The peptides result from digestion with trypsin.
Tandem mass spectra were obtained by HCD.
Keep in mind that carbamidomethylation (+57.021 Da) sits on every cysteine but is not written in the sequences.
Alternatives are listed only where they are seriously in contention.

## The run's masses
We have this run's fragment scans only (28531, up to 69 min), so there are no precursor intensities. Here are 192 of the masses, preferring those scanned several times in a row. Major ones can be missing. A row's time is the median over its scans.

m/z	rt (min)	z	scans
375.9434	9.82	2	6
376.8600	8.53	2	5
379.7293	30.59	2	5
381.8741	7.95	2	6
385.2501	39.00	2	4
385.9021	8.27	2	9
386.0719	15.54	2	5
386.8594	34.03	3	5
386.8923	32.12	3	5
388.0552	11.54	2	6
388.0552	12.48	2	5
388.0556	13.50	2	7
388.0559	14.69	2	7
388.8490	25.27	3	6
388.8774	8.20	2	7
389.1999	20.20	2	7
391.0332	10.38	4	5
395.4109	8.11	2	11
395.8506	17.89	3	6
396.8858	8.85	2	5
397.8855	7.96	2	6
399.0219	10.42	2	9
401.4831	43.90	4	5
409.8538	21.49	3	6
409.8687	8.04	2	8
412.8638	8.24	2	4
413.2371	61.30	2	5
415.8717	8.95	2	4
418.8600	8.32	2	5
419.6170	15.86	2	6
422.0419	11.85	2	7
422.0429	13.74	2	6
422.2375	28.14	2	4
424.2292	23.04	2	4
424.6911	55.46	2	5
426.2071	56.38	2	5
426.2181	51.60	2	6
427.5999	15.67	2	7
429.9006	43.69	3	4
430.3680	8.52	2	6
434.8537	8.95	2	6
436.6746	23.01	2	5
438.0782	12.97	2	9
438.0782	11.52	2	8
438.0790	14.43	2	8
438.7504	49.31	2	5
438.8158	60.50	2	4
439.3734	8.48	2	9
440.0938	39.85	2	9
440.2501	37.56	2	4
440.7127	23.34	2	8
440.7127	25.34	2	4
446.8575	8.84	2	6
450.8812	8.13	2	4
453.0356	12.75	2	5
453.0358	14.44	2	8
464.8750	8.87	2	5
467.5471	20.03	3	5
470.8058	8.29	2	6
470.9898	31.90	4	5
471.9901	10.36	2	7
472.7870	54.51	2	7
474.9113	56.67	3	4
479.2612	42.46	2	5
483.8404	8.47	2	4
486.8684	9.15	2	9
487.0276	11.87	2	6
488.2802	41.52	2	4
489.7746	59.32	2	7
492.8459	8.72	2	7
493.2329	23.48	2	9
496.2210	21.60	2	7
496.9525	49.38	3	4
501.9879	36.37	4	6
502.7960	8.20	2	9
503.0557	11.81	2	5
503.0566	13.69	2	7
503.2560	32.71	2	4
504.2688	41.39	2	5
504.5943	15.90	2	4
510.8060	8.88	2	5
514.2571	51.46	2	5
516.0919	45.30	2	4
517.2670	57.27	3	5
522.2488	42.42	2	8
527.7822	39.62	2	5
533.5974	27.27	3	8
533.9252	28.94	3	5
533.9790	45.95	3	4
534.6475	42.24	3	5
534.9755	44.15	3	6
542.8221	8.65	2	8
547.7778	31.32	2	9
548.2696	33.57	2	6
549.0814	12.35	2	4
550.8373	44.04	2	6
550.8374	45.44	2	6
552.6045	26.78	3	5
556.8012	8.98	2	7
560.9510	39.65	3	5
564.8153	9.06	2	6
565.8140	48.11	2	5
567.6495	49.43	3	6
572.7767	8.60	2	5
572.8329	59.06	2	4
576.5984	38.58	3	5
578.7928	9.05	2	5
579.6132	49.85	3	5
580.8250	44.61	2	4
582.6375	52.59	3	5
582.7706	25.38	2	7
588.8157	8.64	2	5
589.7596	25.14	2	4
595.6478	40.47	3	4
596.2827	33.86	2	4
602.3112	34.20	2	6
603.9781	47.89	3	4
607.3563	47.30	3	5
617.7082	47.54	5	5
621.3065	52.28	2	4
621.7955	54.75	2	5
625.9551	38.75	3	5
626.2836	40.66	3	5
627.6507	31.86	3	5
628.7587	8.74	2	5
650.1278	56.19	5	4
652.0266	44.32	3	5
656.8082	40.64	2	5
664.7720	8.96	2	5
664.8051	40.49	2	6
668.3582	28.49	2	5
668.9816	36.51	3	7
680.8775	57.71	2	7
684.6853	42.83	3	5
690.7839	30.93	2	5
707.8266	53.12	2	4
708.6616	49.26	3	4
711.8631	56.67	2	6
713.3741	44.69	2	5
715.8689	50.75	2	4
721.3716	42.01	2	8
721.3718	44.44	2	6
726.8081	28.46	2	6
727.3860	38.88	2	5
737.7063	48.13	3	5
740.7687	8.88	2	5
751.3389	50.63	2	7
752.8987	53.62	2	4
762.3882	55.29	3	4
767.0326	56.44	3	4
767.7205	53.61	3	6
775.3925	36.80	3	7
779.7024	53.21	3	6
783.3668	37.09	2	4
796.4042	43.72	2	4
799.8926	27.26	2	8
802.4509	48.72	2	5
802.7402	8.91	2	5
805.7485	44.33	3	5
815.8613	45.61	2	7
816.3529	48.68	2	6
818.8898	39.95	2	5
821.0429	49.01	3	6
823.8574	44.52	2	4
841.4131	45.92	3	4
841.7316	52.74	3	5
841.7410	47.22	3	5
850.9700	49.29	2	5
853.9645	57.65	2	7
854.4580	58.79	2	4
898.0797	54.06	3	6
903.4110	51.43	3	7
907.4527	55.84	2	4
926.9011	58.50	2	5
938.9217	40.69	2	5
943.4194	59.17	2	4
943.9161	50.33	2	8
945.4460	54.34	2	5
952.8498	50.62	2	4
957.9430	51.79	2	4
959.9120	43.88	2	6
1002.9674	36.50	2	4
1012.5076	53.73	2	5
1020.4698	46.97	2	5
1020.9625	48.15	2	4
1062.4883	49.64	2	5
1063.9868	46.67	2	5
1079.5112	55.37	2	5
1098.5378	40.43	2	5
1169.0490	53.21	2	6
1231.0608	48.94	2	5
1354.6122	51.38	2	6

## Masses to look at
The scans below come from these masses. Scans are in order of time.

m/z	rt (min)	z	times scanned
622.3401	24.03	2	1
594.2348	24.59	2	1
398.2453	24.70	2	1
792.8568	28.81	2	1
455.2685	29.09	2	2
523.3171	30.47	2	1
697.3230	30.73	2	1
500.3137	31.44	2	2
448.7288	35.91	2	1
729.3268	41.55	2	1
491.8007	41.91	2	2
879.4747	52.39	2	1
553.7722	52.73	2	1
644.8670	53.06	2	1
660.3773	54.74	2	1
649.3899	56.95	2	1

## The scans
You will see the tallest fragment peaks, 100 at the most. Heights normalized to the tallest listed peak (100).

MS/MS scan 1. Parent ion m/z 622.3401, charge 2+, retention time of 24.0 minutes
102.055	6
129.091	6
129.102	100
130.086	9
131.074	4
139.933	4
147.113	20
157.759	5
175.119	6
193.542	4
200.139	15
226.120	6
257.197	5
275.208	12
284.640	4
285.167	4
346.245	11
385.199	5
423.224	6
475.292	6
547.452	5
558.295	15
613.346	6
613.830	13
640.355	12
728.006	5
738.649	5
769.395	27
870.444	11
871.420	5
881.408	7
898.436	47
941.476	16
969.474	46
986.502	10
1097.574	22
Peaks accounted for: 129.102 (y(1)-H2O), 898.436 (b(7)), 969.474 (b(8)), 769.395 (b(6)), 1097.574 (b(9)), 147.113 (y(1)), 941.476 (a(8)), 200.139 (int(AK)), 613.830 (prec-NH3++), 275.208 (y(2)), 640.355 (b(5)), 870.444 (a(7)), 346.245 (y(3)), 130.086 (y(1)-NH3), 881.408 (b(7)-NH3), 475.292 (y(4)), 102.055 (Imm-E), 385.199 (b(6)++), 257.197 (y(2)-H2O), 285.167 (b(2))
Sequence: RQQNLEEAKK
Estimated probability: 99%

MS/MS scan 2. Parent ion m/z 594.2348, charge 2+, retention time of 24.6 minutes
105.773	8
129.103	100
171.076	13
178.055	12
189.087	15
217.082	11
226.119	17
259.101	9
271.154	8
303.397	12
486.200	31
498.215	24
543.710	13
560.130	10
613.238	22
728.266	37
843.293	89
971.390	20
Peaks accounted for: 843.293 (y(6)), 728.266 (y(5)), 486.200 (y(7)++), 498.215 (y(3)), 613.238 (y(4)), 971.390 (y(7)), 189.087 (a(2)), 543.710 (y(8)++), 217.082 (b(2))
Sequence: TDKDDDYCR
Estimated probability: 99%

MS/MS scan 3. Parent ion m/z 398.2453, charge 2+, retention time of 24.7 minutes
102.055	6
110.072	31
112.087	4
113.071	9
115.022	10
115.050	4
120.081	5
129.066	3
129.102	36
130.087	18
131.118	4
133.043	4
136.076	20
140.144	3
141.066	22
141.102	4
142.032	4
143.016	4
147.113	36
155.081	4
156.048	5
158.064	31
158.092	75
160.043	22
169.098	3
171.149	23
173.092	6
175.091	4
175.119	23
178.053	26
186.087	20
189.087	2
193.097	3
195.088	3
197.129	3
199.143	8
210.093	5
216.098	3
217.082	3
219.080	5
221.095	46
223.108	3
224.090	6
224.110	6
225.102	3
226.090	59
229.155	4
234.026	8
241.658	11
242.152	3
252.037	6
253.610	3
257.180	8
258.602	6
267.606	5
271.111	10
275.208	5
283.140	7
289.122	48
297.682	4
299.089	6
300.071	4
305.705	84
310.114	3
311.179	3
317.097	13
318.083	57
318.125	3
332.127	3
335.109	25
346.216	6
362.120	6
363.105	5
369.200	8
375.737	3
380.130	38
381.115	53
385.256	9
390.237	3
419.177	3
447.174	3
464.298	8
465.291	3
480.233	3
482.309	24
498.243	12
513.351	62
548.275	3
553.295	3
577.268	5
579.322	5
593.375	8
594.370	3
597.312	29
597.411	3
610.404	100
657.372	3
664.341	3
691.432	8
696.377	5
Peaks accounted for: no ion series assigned
Sequence: no reliable match

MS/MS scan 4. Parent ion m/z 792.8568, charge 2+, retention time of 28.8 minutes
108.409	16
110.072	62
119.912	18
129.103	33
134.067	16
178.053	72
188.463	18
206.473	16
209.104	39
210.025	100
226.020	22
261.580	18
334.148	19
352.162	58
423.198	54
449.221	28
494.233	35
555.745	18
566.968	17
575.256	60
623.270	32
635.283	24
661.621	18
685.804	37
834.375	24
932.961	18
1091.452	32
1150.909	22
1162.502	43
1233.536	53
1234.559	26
Peaks accounted for: 110.072 (Imm-H), 352.162 (b(3)), 423.198 (b(4)), 1233.536 (y(12)), 1162.502 (y(11)), 209.104 (int(HA)), 685.804 (y(13)++), 494.233 (b(5)), 129.103 (y(1)-H2O), 623.270 (b(6)), 449.221 (y(4)), 834.375 (y(8)), 334.148 (b(3)-H2O)
Sequence: DVHAAEQGQAEACAK
Estimated probability: 70%
Competing matches: DVHAAEQAQADACAK - 20%

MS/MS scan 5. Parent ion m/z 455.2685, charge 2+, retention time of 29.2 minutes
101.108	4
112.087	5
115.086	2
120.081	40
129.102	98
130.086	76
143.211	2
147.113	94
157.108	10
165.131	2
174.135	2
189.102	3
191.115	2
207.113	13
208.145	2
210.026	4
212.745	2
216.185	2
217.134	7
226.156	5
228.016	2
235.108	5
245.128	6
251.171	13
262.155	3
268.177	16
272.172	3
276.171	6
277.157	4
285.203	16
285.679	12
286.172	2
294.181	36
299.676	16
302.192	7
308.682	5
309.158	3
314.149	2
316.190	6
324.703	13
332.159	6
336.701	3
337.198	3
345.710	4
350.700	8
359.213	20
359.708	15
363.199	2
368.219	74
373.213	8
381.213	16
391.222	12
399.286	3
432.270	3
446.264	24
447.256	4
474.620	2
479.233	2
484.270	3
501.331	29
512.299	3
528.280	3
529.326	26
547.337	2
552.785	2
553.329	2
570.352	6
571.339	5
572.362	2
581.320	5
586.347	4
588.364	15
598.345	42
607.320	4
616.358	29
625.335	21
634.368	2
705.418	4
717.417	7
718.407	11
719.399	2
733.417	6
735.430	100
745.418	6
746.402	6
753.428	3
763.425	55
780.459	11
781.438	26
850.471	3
Peaks accounted for: 735.430 (a(6)), 129.102 (y(1)-H2O), 147.113 (y(1)), 130.086 (y(1)-NH3), 763.425 (b(6)), 598.345 (b(5)-H2O), 120.081 (Imm-F), 294.181 (y(2)), 616.358 (b(5)), 501.331 (a(4)), 529.326 (b(4)), 446.264 (prec-H2O++), 625.335 (y(5)), 299.676 (b(5)-H2O++), 285.203 (b(2)), 381.213 (y(3)), 268.177 (b(2)-NH3), 588.364 (a(5)), 207.113 (int(FS-CO)), 373.213 (b(6)-H2O++), 217.134 (int(PF-CO)), 276.171 (y(2)-H2O), 746.402 (b(6)-NH3), 245.128 (int(PF)), 332.159 (int(PFS)), 745.418 (b(6)-H2O), 112.087 (Imm-R-NH3), 235.108 (int(FS)), 308.682 (b(5)++), 226.156 (int(KP)), 101.108 (Imm-K), 607.320 (y(5)-H2O), 277.157 (y(2)-NH3), 528.280 (y(4)), 753.428 (y(6)), 512.299 (b(4)-NH3), 363.199 (y(3)-H2O), 314.149 (int(PFS-H2O))
Sequence: RKPFSFK
Estimated probability: 99%

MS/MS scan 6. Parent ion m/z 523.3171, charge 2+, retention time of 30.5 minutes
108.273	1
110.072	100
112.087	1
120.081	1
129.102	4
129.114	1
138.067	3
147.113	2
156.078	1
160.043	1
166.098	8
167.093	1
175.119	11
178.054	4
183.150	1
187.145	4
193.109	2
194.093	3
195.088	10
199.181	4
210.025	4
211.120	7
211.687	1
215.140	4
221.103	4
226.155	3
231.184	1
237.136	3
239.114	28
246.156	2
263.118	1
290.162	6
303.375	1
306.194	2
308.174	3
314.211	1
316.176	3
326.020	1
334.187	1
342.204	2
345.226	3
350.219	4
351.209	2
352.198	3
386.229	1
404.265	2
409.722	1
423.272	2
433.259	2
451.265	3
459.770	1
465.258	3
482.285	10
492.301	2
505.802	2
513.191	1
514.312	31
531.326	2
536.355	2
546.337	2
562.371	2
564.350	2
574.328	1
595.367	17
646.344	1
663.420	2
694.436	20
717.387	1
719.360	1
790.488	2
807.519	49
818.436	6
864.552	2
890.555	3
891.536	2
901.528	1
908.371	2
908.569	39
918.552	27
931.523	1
Peaks accounted for: 110.072 (Imm-H), 807.519 (y(7)), 908.569 (y(8)), 514.312 (prec-H2O++), 239.114 (b(2)), 694.436 (y(6)), 595.367 (y(5)), 175.119 (y(1)), 482.285 (y(4)), 211.120 (a(2)), 187.145 (int(TL-CO)), 215.140 (int(TL)), 221.103 (b(2)-H2O), 350.219 (int(VLH)), 352.198 (b(3)), 345.226 (y(3)), 451.265 (b(4)), 308.174 (int(HVA)), 890.555 (y(8)-H2O), 237.136 (int(HV)), 465.258 (y(4)-NH3), 564.350 (b(5)), 891.536 (y(8)-NH3), 536.355 (a(5)), 790.488 (y(7)-NH3), 433.259 (b(4)-H2O), 342.204 (b(6)-H2O++), 546.337 (b(5)-H2O), 423.272 (a(4)), 246.156 (y(2)), 404.265 (y(7)++), 351.209 (b(6)++), 129.114 (Imm-R), 334.187 (b(3)-H2O), 112.087 (Imm-R-NH3)
Sequence: HTLVLHVAR
Estimated probability: 99%

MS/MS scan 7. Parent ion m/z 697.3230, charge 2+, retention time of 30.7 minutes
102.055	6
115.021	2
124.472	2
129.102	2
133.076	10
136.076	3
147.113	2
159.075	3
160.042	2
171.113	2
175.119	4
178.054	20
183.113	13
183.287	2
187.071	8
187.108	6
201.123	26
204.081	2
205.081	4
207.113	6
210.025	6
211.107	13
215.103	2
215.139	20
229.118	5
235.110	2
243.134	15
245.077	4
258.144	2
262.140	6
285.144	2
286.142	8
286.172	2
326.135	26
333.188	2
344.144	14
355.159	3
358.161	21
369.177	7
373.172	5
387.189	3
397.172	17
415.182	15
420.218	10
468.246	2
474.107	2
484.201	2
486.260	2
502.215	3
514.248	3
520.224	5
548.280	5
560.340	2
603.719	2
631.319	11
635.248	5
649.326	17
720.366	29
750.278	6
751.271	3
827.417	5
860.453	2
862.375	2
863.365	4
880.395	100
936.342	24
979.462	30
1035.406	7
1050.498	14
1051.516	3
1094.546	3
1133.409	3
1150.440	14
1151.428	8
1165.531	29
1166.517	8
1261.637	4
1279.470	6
Peaks accounted for: 880.395 (y(8)), 979.462 (y(9)), 1165.531 (y(11)), 720.366 (y(7)), 326.135 (b(3)-H2O), 201.123 (a(2)), 397.172 (b(4)-H2O), 649.326 (y(6)), 415.182 (b(4)), 1050.498 (y(10)), 344.144 (b(3)), 211.107 (b(2)-H2O), 631.319 (y(6)-H2O), 420.218 (y(4)), 286.142 (int(VDA)), 187.071 (int(DA)), 102.055 (a(1)), 187.108 (int(VD-CO)), 548.280 (y(5)), 229.118 (b(2)), 863.365 (y(8)-NH3), 175.119 (y(1)), 159.075 (int(GT)), 387.189 (a(4)), 514.248 (b(5)), 333.188 (y(3)), 862.375 (y(8)-H2O), 171.113 (int(AV)), 215.103 (int(VD))
Sequence: EVDAVCATQSGTR
Estimated probability: 99%

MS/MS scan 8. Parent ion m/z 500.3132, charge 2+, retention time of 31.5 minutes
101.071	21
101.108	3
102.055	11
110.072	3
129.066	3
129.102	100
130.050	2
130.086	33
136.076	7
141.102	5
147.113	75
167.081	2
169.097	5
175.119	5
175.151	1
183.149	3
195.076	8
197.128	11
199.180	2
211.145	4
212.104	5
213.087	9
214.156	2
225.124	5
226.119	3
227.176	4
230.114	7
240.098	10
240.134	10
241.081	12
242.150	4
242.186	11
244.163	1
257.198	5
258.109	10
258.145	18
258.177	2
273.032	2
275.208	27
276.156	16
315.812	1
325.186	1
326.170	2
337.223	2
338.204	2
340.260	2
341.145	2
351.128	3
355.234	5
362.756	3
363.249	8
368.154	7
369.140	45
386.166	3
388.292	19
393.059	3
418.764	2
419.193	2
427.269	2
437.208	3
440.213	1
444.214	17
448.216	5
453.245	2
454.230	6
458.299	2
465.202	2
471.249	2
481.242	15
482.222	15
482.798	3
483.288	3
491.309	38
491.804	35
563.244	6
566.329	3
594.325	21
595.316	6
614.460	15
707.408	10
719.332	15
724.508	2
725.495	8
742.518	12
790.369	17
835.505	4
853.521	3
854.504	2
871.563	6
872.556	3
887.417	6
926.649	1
Peaks accounted for: 129.102 (y(1)-H2O), 147.113 (y(1)), 369.140 (b(3)-NH3), 491.309 (prec-H2O++), 491.804 (prec-NH3++), 130.086 (y(1)-NH3), 275.208 (y(2)), 594.325 (b(5)-H2O), 101.071 (a(1)), 388.292 (y(3)), 482.222 (b(4)-NH3), 481.242 (b(4)-H2O), 614.460 (y(5)), 742.518 (y(6)), 241.081 (b(2)-NH3), 102.055 (Imm-E), 242.186 (int(LK)), 707.408 (b(6)-H2O), 240.098 (b(2)-H2O), 258.109 (b(2)), 363.249 (y(6)-NH3++), 725.495 (y(6)-NH3), 368.154 (b(3)-H2O), 230.114 (a(2)), 871.563 (y(7)), 257.198 (y(2)-H2O), 355.234 (int(QLL)), 227.176 (int(LL)), 835.505 (b(7)-H2O), 242.150 (int(QL)), 386.166 (b(3)), 101.108 (Imm-K), 853.521 (b(7)), 340.260 (int(LLL)), 199.180 (int(LL-CO)), 214.156 (int(QL-CO))
Sequence: QEQLLLKK
Estimated probability: 99%

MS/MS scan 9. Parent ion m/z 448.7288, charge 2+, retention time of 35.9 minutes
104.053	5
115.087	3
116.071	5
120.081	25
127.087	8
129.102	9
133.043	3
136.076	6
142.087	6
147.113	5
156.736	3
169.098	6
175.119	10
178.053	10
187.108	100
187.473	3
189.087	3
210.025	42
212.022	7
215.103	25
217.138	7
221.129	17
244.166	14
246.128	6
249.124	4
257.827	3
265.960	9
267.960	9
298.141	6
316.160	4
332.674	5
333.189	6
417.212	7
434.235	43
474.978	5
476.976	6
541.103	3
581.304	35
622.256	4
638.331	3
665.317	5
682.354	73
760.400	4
Peaks accounted for: 187.108 (a(2)), 682.354 (y(6)), 434.235 (y(4)), 581.304 (y(5)), 120.081 (Imm-F), 215.103 (b(2)), 221.129 (int(TF-CO)), 175.119 (y(1)), 417.212 (y(4)-NH3), 298.141 (b(3)-H2O), 333.189 (y(3)), 332.674 (y(6)-H2O++), 249.124 (int(TF)), 316.160 (y(3)-NH3), 189.087 (int(TS))
Sequence: DVTFTSAR
Estimated probability: 98%

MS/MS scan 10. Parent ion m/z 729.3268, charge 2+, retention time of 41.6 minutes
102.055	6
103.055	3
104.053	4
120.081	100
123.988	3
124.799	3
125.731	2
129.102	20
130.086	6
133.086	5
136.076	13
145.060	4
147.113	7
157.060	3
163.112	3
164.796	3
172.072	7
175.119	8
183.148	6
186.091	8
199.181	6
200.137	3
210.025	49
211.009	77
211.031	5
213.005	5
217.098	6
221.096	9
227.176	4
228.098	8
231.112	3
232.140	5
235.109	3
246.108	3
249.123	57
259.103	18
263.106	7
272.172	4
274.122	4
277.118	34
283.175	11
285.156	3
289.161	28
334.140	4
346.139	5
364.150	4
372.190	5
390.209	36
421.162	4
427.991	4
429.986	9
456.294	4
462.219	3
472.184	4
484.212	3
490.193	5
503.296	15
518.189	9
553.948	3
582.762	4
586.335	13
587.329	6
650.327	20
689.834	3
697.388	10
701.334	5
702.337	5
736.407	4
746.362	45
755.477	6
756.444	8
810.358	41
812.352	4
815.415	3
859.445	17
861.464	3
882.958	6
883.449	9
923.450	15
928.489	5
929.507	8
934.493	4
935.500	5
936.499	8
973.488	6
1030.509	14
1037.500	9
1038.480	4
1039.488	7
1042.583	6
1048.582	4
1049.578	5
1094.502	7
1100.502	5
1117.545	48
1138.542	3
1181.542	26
Peaks accounted for: 120.081 (Imm-F), 249.123 (a(2)), 1117.545 (y(11)-CH4SO), 746.362 (y(7)-CH4SO), 810.358 (y(7)), 390.209 (y(4)), 277.118 (b(2)), 289.161 (y(3)), 1181.542 (y(11)), 650.327 (y(6)), 259.103 (b(2)-H2O), 859.445 (y(8)-CH4SO), 503.296 (y(5)), 923.450 (y(8)), 1030.509 (y(10)-CH4SO), 586.335 (y(6)-CH4SO), 1037.500 (y(9)), 518.189 (b(5)-NH3), 175.119 (y(1)), 1094.502 (y(10)), 172.072 (int(GN)), 973.488 (y(9)-CH4SO), 102.055 (Imm-E), 346.139 (b(3)-H2O), 232.140 (y(2)), 372.190 (int(SGNL)), 274.122 (int(LC)), 364.150 (b(3)), 145.060 (int(SG)), 104.053 (Imm-M), 582.762 (y(11)-NH3++), 285.156 (int(GNL)), 462.219 (y(8)++)
Sequence: FESGNLCM[Oxidation]ITGGR
Estimated probability: 99%

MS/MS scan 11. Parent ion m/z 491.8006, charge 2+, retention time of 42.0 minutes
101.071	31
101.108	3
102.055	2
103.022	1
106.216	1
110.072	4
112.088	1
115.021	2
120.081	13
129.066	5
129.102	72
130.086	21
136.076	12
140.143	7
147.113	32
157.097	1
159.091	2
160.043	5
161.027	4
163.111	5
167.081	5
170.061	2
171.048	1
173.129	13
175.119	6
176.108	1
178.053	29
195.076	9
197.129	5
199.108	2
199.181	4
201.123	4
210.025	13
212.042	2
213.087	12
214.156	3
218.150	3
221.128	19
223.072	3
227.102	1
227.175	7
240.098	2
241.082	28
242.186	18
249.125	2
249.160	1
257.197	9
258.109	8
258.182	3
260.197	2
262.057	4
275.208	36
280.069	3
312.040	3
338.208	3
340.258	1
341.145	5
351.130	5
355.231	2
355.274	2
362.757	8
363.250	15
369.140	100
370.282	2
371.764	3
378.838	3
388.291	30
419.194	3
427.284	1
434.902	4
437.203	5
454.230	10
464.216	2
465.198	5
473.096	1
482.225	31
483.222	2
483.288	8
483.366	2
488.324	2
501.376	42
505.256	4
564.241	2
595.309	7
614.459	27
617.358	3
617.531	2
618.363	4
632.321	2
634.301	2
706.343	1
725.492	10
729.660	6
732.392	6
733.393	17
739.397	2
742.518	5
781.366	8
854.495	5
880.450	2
Relative to scan 8, the neutral mass is about 17.03 Da lighter. The peaks in common include scan 8's y(1), y(2), y(3), y(5) and y(6). Shifted by that mass: that scan's b(2) to 241.082, b(3) to 369.140.
Peaks accounted for: 369.140 (b(3)), 129.102 (y(1)-H2O), 501.376 (y(4)), 275.208 (y(2)), 147.113 (y(1)), 482.225 (b(4)), 101.071 (Imm-Q), 388.291 (y(3)), 241.082 (b(2)), 614.459 (y(5)), 130.086 (y(1)-NH3), 242.186 (int(LK)), 363.250 (y(6)-NH3++), 213.087 (a(2)), 725.492 (y(6)-NH3), 454.230 (a(4)), 257.197 (y(2)-H2O), 258.109 (int(EQ)), 483.288 (prec-NH3++), 595.309 (b(5)), 227.175 (int(LL)), 341.145 (a(3)), 742.518 (y(6)), 351.130 (b(3)-H2O), 465.198 (b(4)-NH3), 199.181 (int(LL-CO)), 258.182 (y(2)-NH3), 371.764 (y(6)++), 101.108 (Imm-K), 223.072 (b(2)-H2O), 483.366 (y(4)-H2O), 240.098 (int(EQ-H2O)), 370.282 (y(3)-H2O), 102.055 (Imm-E), 464.216 (b(4)-H2O), 340.258 (int(LLL))
Sequence: [Gln->pyro-Glu]-QEQLLLKK
Estimated probability: 99%

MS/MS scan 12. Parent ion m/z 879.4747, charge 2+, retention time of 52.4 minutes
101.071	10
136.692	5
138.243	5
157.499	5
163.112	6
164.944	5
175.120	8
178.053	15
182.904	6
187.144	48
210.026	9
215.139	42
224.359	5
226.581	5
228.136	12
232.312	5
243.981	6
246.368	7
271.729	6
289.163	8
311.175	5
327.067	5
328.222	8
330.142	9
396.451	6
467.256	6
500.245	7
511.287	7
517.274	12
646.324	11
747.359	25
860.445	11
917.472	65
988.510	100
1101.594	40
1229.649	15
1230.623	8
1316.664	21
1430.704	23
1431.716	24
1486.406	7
Peaks accounted for: 988.510 (y(9)), 917.472 (y(8)), 187.144 (a(2)), 215.139 (b(2)), 1101.594 (y(10)), 747.359 (y(6)), 1431.716 (y(13) iso1), 1430.704 (y(13)), 1316.664 (y(12)), 1229.649 (y(11)), 228.136 (int(LN)), 517.274 (y(4)), 860.445 (y(7)), 646.324 (y(5)), 101.071 (Imm-Q), 330.142 (int(NSQ)), 289.163 (y(2)), 328.222 (b(3)), 175.120 (y(1)), 511.287 (b(5)-H2O), 500.245 (y(4)-NH3)
Sequence: TLLNSQIAGLTEEVNR
Estimated probability: 99%

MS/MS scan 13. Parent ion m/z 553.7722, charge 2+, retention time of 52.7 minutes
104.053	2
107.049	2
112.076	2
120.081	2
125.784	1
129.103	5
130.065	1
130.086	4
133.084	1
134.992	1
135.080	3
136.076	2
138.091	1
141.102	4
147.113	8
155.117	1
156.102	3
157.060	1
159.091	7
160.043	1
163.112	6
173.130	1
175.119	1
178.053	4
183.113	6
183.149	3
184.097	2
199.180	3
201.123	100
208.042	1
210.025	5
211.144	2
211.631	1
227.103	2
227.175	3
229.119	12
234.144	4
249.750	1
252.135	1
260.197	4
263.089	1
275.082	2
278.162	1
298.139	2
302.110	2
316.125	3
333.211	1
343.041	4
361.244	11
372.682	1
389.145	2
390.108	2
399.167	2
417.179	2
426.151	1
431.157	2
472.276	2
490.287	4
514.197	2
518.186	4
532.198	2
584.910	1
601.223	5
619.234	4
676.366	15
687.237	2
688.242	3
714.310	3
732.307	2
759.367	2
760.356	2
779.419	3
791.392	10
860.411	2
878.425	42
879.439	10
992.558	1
Peaks accounted for: 201.123 (a(2)), 878.425 (y(7)), 676.366 (y(5)), 229.119 (b(2)), 361.244 (y(3)), 791.392 (y(6)), 147.113 (y(1)), 159.091 (Imm-W), 129.103 (y(1)-H2O), 490.287 (y(4)), 518.186 (int(SDWE)), 130.086 (y(1)-NH3), 260.197 (y(2)), 417.179 (int(WET)), 389.145 (int(SDW)), 399.167 (int(WET-H2O)), 860.411 (y(7)-H2O), 298.139 (b(3)-H2O), 472.276 (y(4)-H2O), 431.157 (int(DWE))
Sequence: DLSDWETLK
Estimated probability: 99%

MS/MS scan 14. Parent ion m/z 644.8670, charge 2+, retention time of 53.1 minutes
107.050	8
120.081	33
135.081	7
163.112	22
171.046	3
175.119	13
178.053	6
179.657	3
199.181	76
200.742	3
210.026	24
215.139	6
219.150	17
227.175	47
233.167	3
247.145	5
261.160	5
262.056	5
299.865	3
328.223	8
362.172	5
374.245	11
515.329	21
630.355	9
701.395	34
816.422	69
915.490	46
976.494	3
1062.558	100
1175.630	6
Peaks accounted for: 1062.558 (y(9)), 199.181 (a(2)), 816.422 (y(7)), 227.175 (b(2)), 915.490 (y(8)), 701.395 (y(6)), 120.081 (Imm-F), 515.329 (y(4)), 219.150 (int(FV-CO)), 175.119 (y(1)), 374.245 (b(3)), 630.355 (y(5)), 362.172 (int(FVD)), 247.145 (int(FV)), 261.160 (int(IF)), 233.167 (int(IF-CO))
Sequence: IIFVDADQIVR
Estimated probability: 99%

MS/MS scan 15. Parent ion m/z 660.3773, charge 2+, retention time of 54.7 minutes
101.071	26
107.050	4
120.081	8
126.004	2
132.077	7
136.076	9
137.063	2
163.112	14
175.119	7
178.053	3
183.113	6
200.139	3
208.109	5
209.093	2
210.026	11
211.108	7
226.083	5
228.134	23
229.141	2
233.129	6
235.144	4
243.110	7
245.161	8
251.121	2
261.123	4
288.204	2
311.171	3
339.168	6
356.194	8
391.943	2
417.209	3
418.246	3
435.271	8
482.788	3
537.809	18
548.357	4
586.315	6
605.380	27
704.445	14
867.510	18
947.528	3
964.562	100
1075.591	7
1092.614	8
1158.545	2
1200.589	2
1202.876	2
Peaks accounted for: 964.562 (y(8)), 605.380 (y(5)), 101.071 (Imm-Q), 228.134 (b(2)), 867.510 (y(7)), 704.445 (y(6)), 136.076 (Imm-Y), 1092.614 (y(9)), 356.194 (b(3)), 435.271 (y(3)), 120.081 (Imm-F), 175.119 (y(1)), 1075.591 (y(9)-NH3), 243.110 (int(NQ)), 211.108 (b(2)-NH3), 339.168 (b(3)-NH3), 233.129 (int(PY-CO)), 261.123 (int(PY)), 548.357 (y(4)), 418.246 (y(3)-NH3), 200.139 (a(2)), 947.528 (y(8)-NH3), 482.788 (y(8)++), 288.204 (y(2))
Sequence: LNQPYVGIFLR
Estimated probability: 99%

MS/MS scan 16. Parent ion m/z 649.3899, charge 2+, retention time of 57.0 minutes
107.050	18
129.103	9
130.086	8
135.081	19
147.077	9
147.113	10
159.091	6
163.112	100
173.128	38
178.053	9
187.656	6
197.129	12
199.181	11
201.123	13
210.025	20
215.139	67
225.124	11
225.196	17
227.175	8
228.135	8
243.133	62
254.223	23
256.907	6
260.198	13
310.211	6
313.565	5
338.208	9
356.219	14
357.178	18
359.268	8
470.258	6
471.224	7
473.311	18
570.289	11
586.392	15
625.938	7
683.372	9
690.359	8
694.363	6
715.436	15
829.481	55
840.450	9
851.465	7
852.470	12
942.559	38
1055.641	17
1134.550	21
Peaks accounted for: 215.139 (a(2)), 243.133 (b(2)), 829.481 (y(7)), 942.559 (y(8)), 473.311 (y(4)), 357.178 (int(LNE)), 1055.641 (y(9)), 586.392 (y(5)), 715.436 (y(6)), 356.219 (b(3)), 260.198 (y(2)), 199.181 (int(LI-CO)), 225.124 (b(2)-H2O), 147.113 (y(1)), 338.208 (b(3)-H2O), 129.103 (y(1)-H2O), 227.175 (int(LI)), 130.086 (y(1)-NH3), 359.268 (y(3)), 228.135 (int(LN)), 471.224 (int(NEIN))
Sequence: ELILNEINVLK
Estimated probability: 99%

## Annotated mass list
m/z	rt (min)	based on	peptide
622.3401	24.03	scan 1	RQQNLEEAKK
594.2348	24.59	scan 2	TDKDDDYCR
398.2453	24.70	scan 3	unlabelled
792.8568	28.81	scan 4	DVHAAEQGQAEACAK (uncertain)
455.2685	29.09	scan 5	RKPFSFK
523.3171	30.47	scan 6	HTLVLHVAR
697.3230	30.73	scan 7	EVDAVCATQSGTR
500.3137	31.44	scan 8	QEQLLLKK
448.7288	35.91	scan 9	DVTFTSAR
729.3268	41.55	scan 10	FESGNLCM[Oxidation]ITGGR
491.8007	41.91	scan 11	[Gln->pyro-Glu]-QEQLLLKK
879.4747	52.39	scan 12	TLLNSQIAGLTEEVNR
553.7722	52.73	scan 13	DLSDWETLK
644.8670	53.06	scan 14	IIFVDADQIVR
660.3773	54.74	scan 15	LNQPYVGIFLR
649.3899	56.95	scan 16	ELILNEINVLK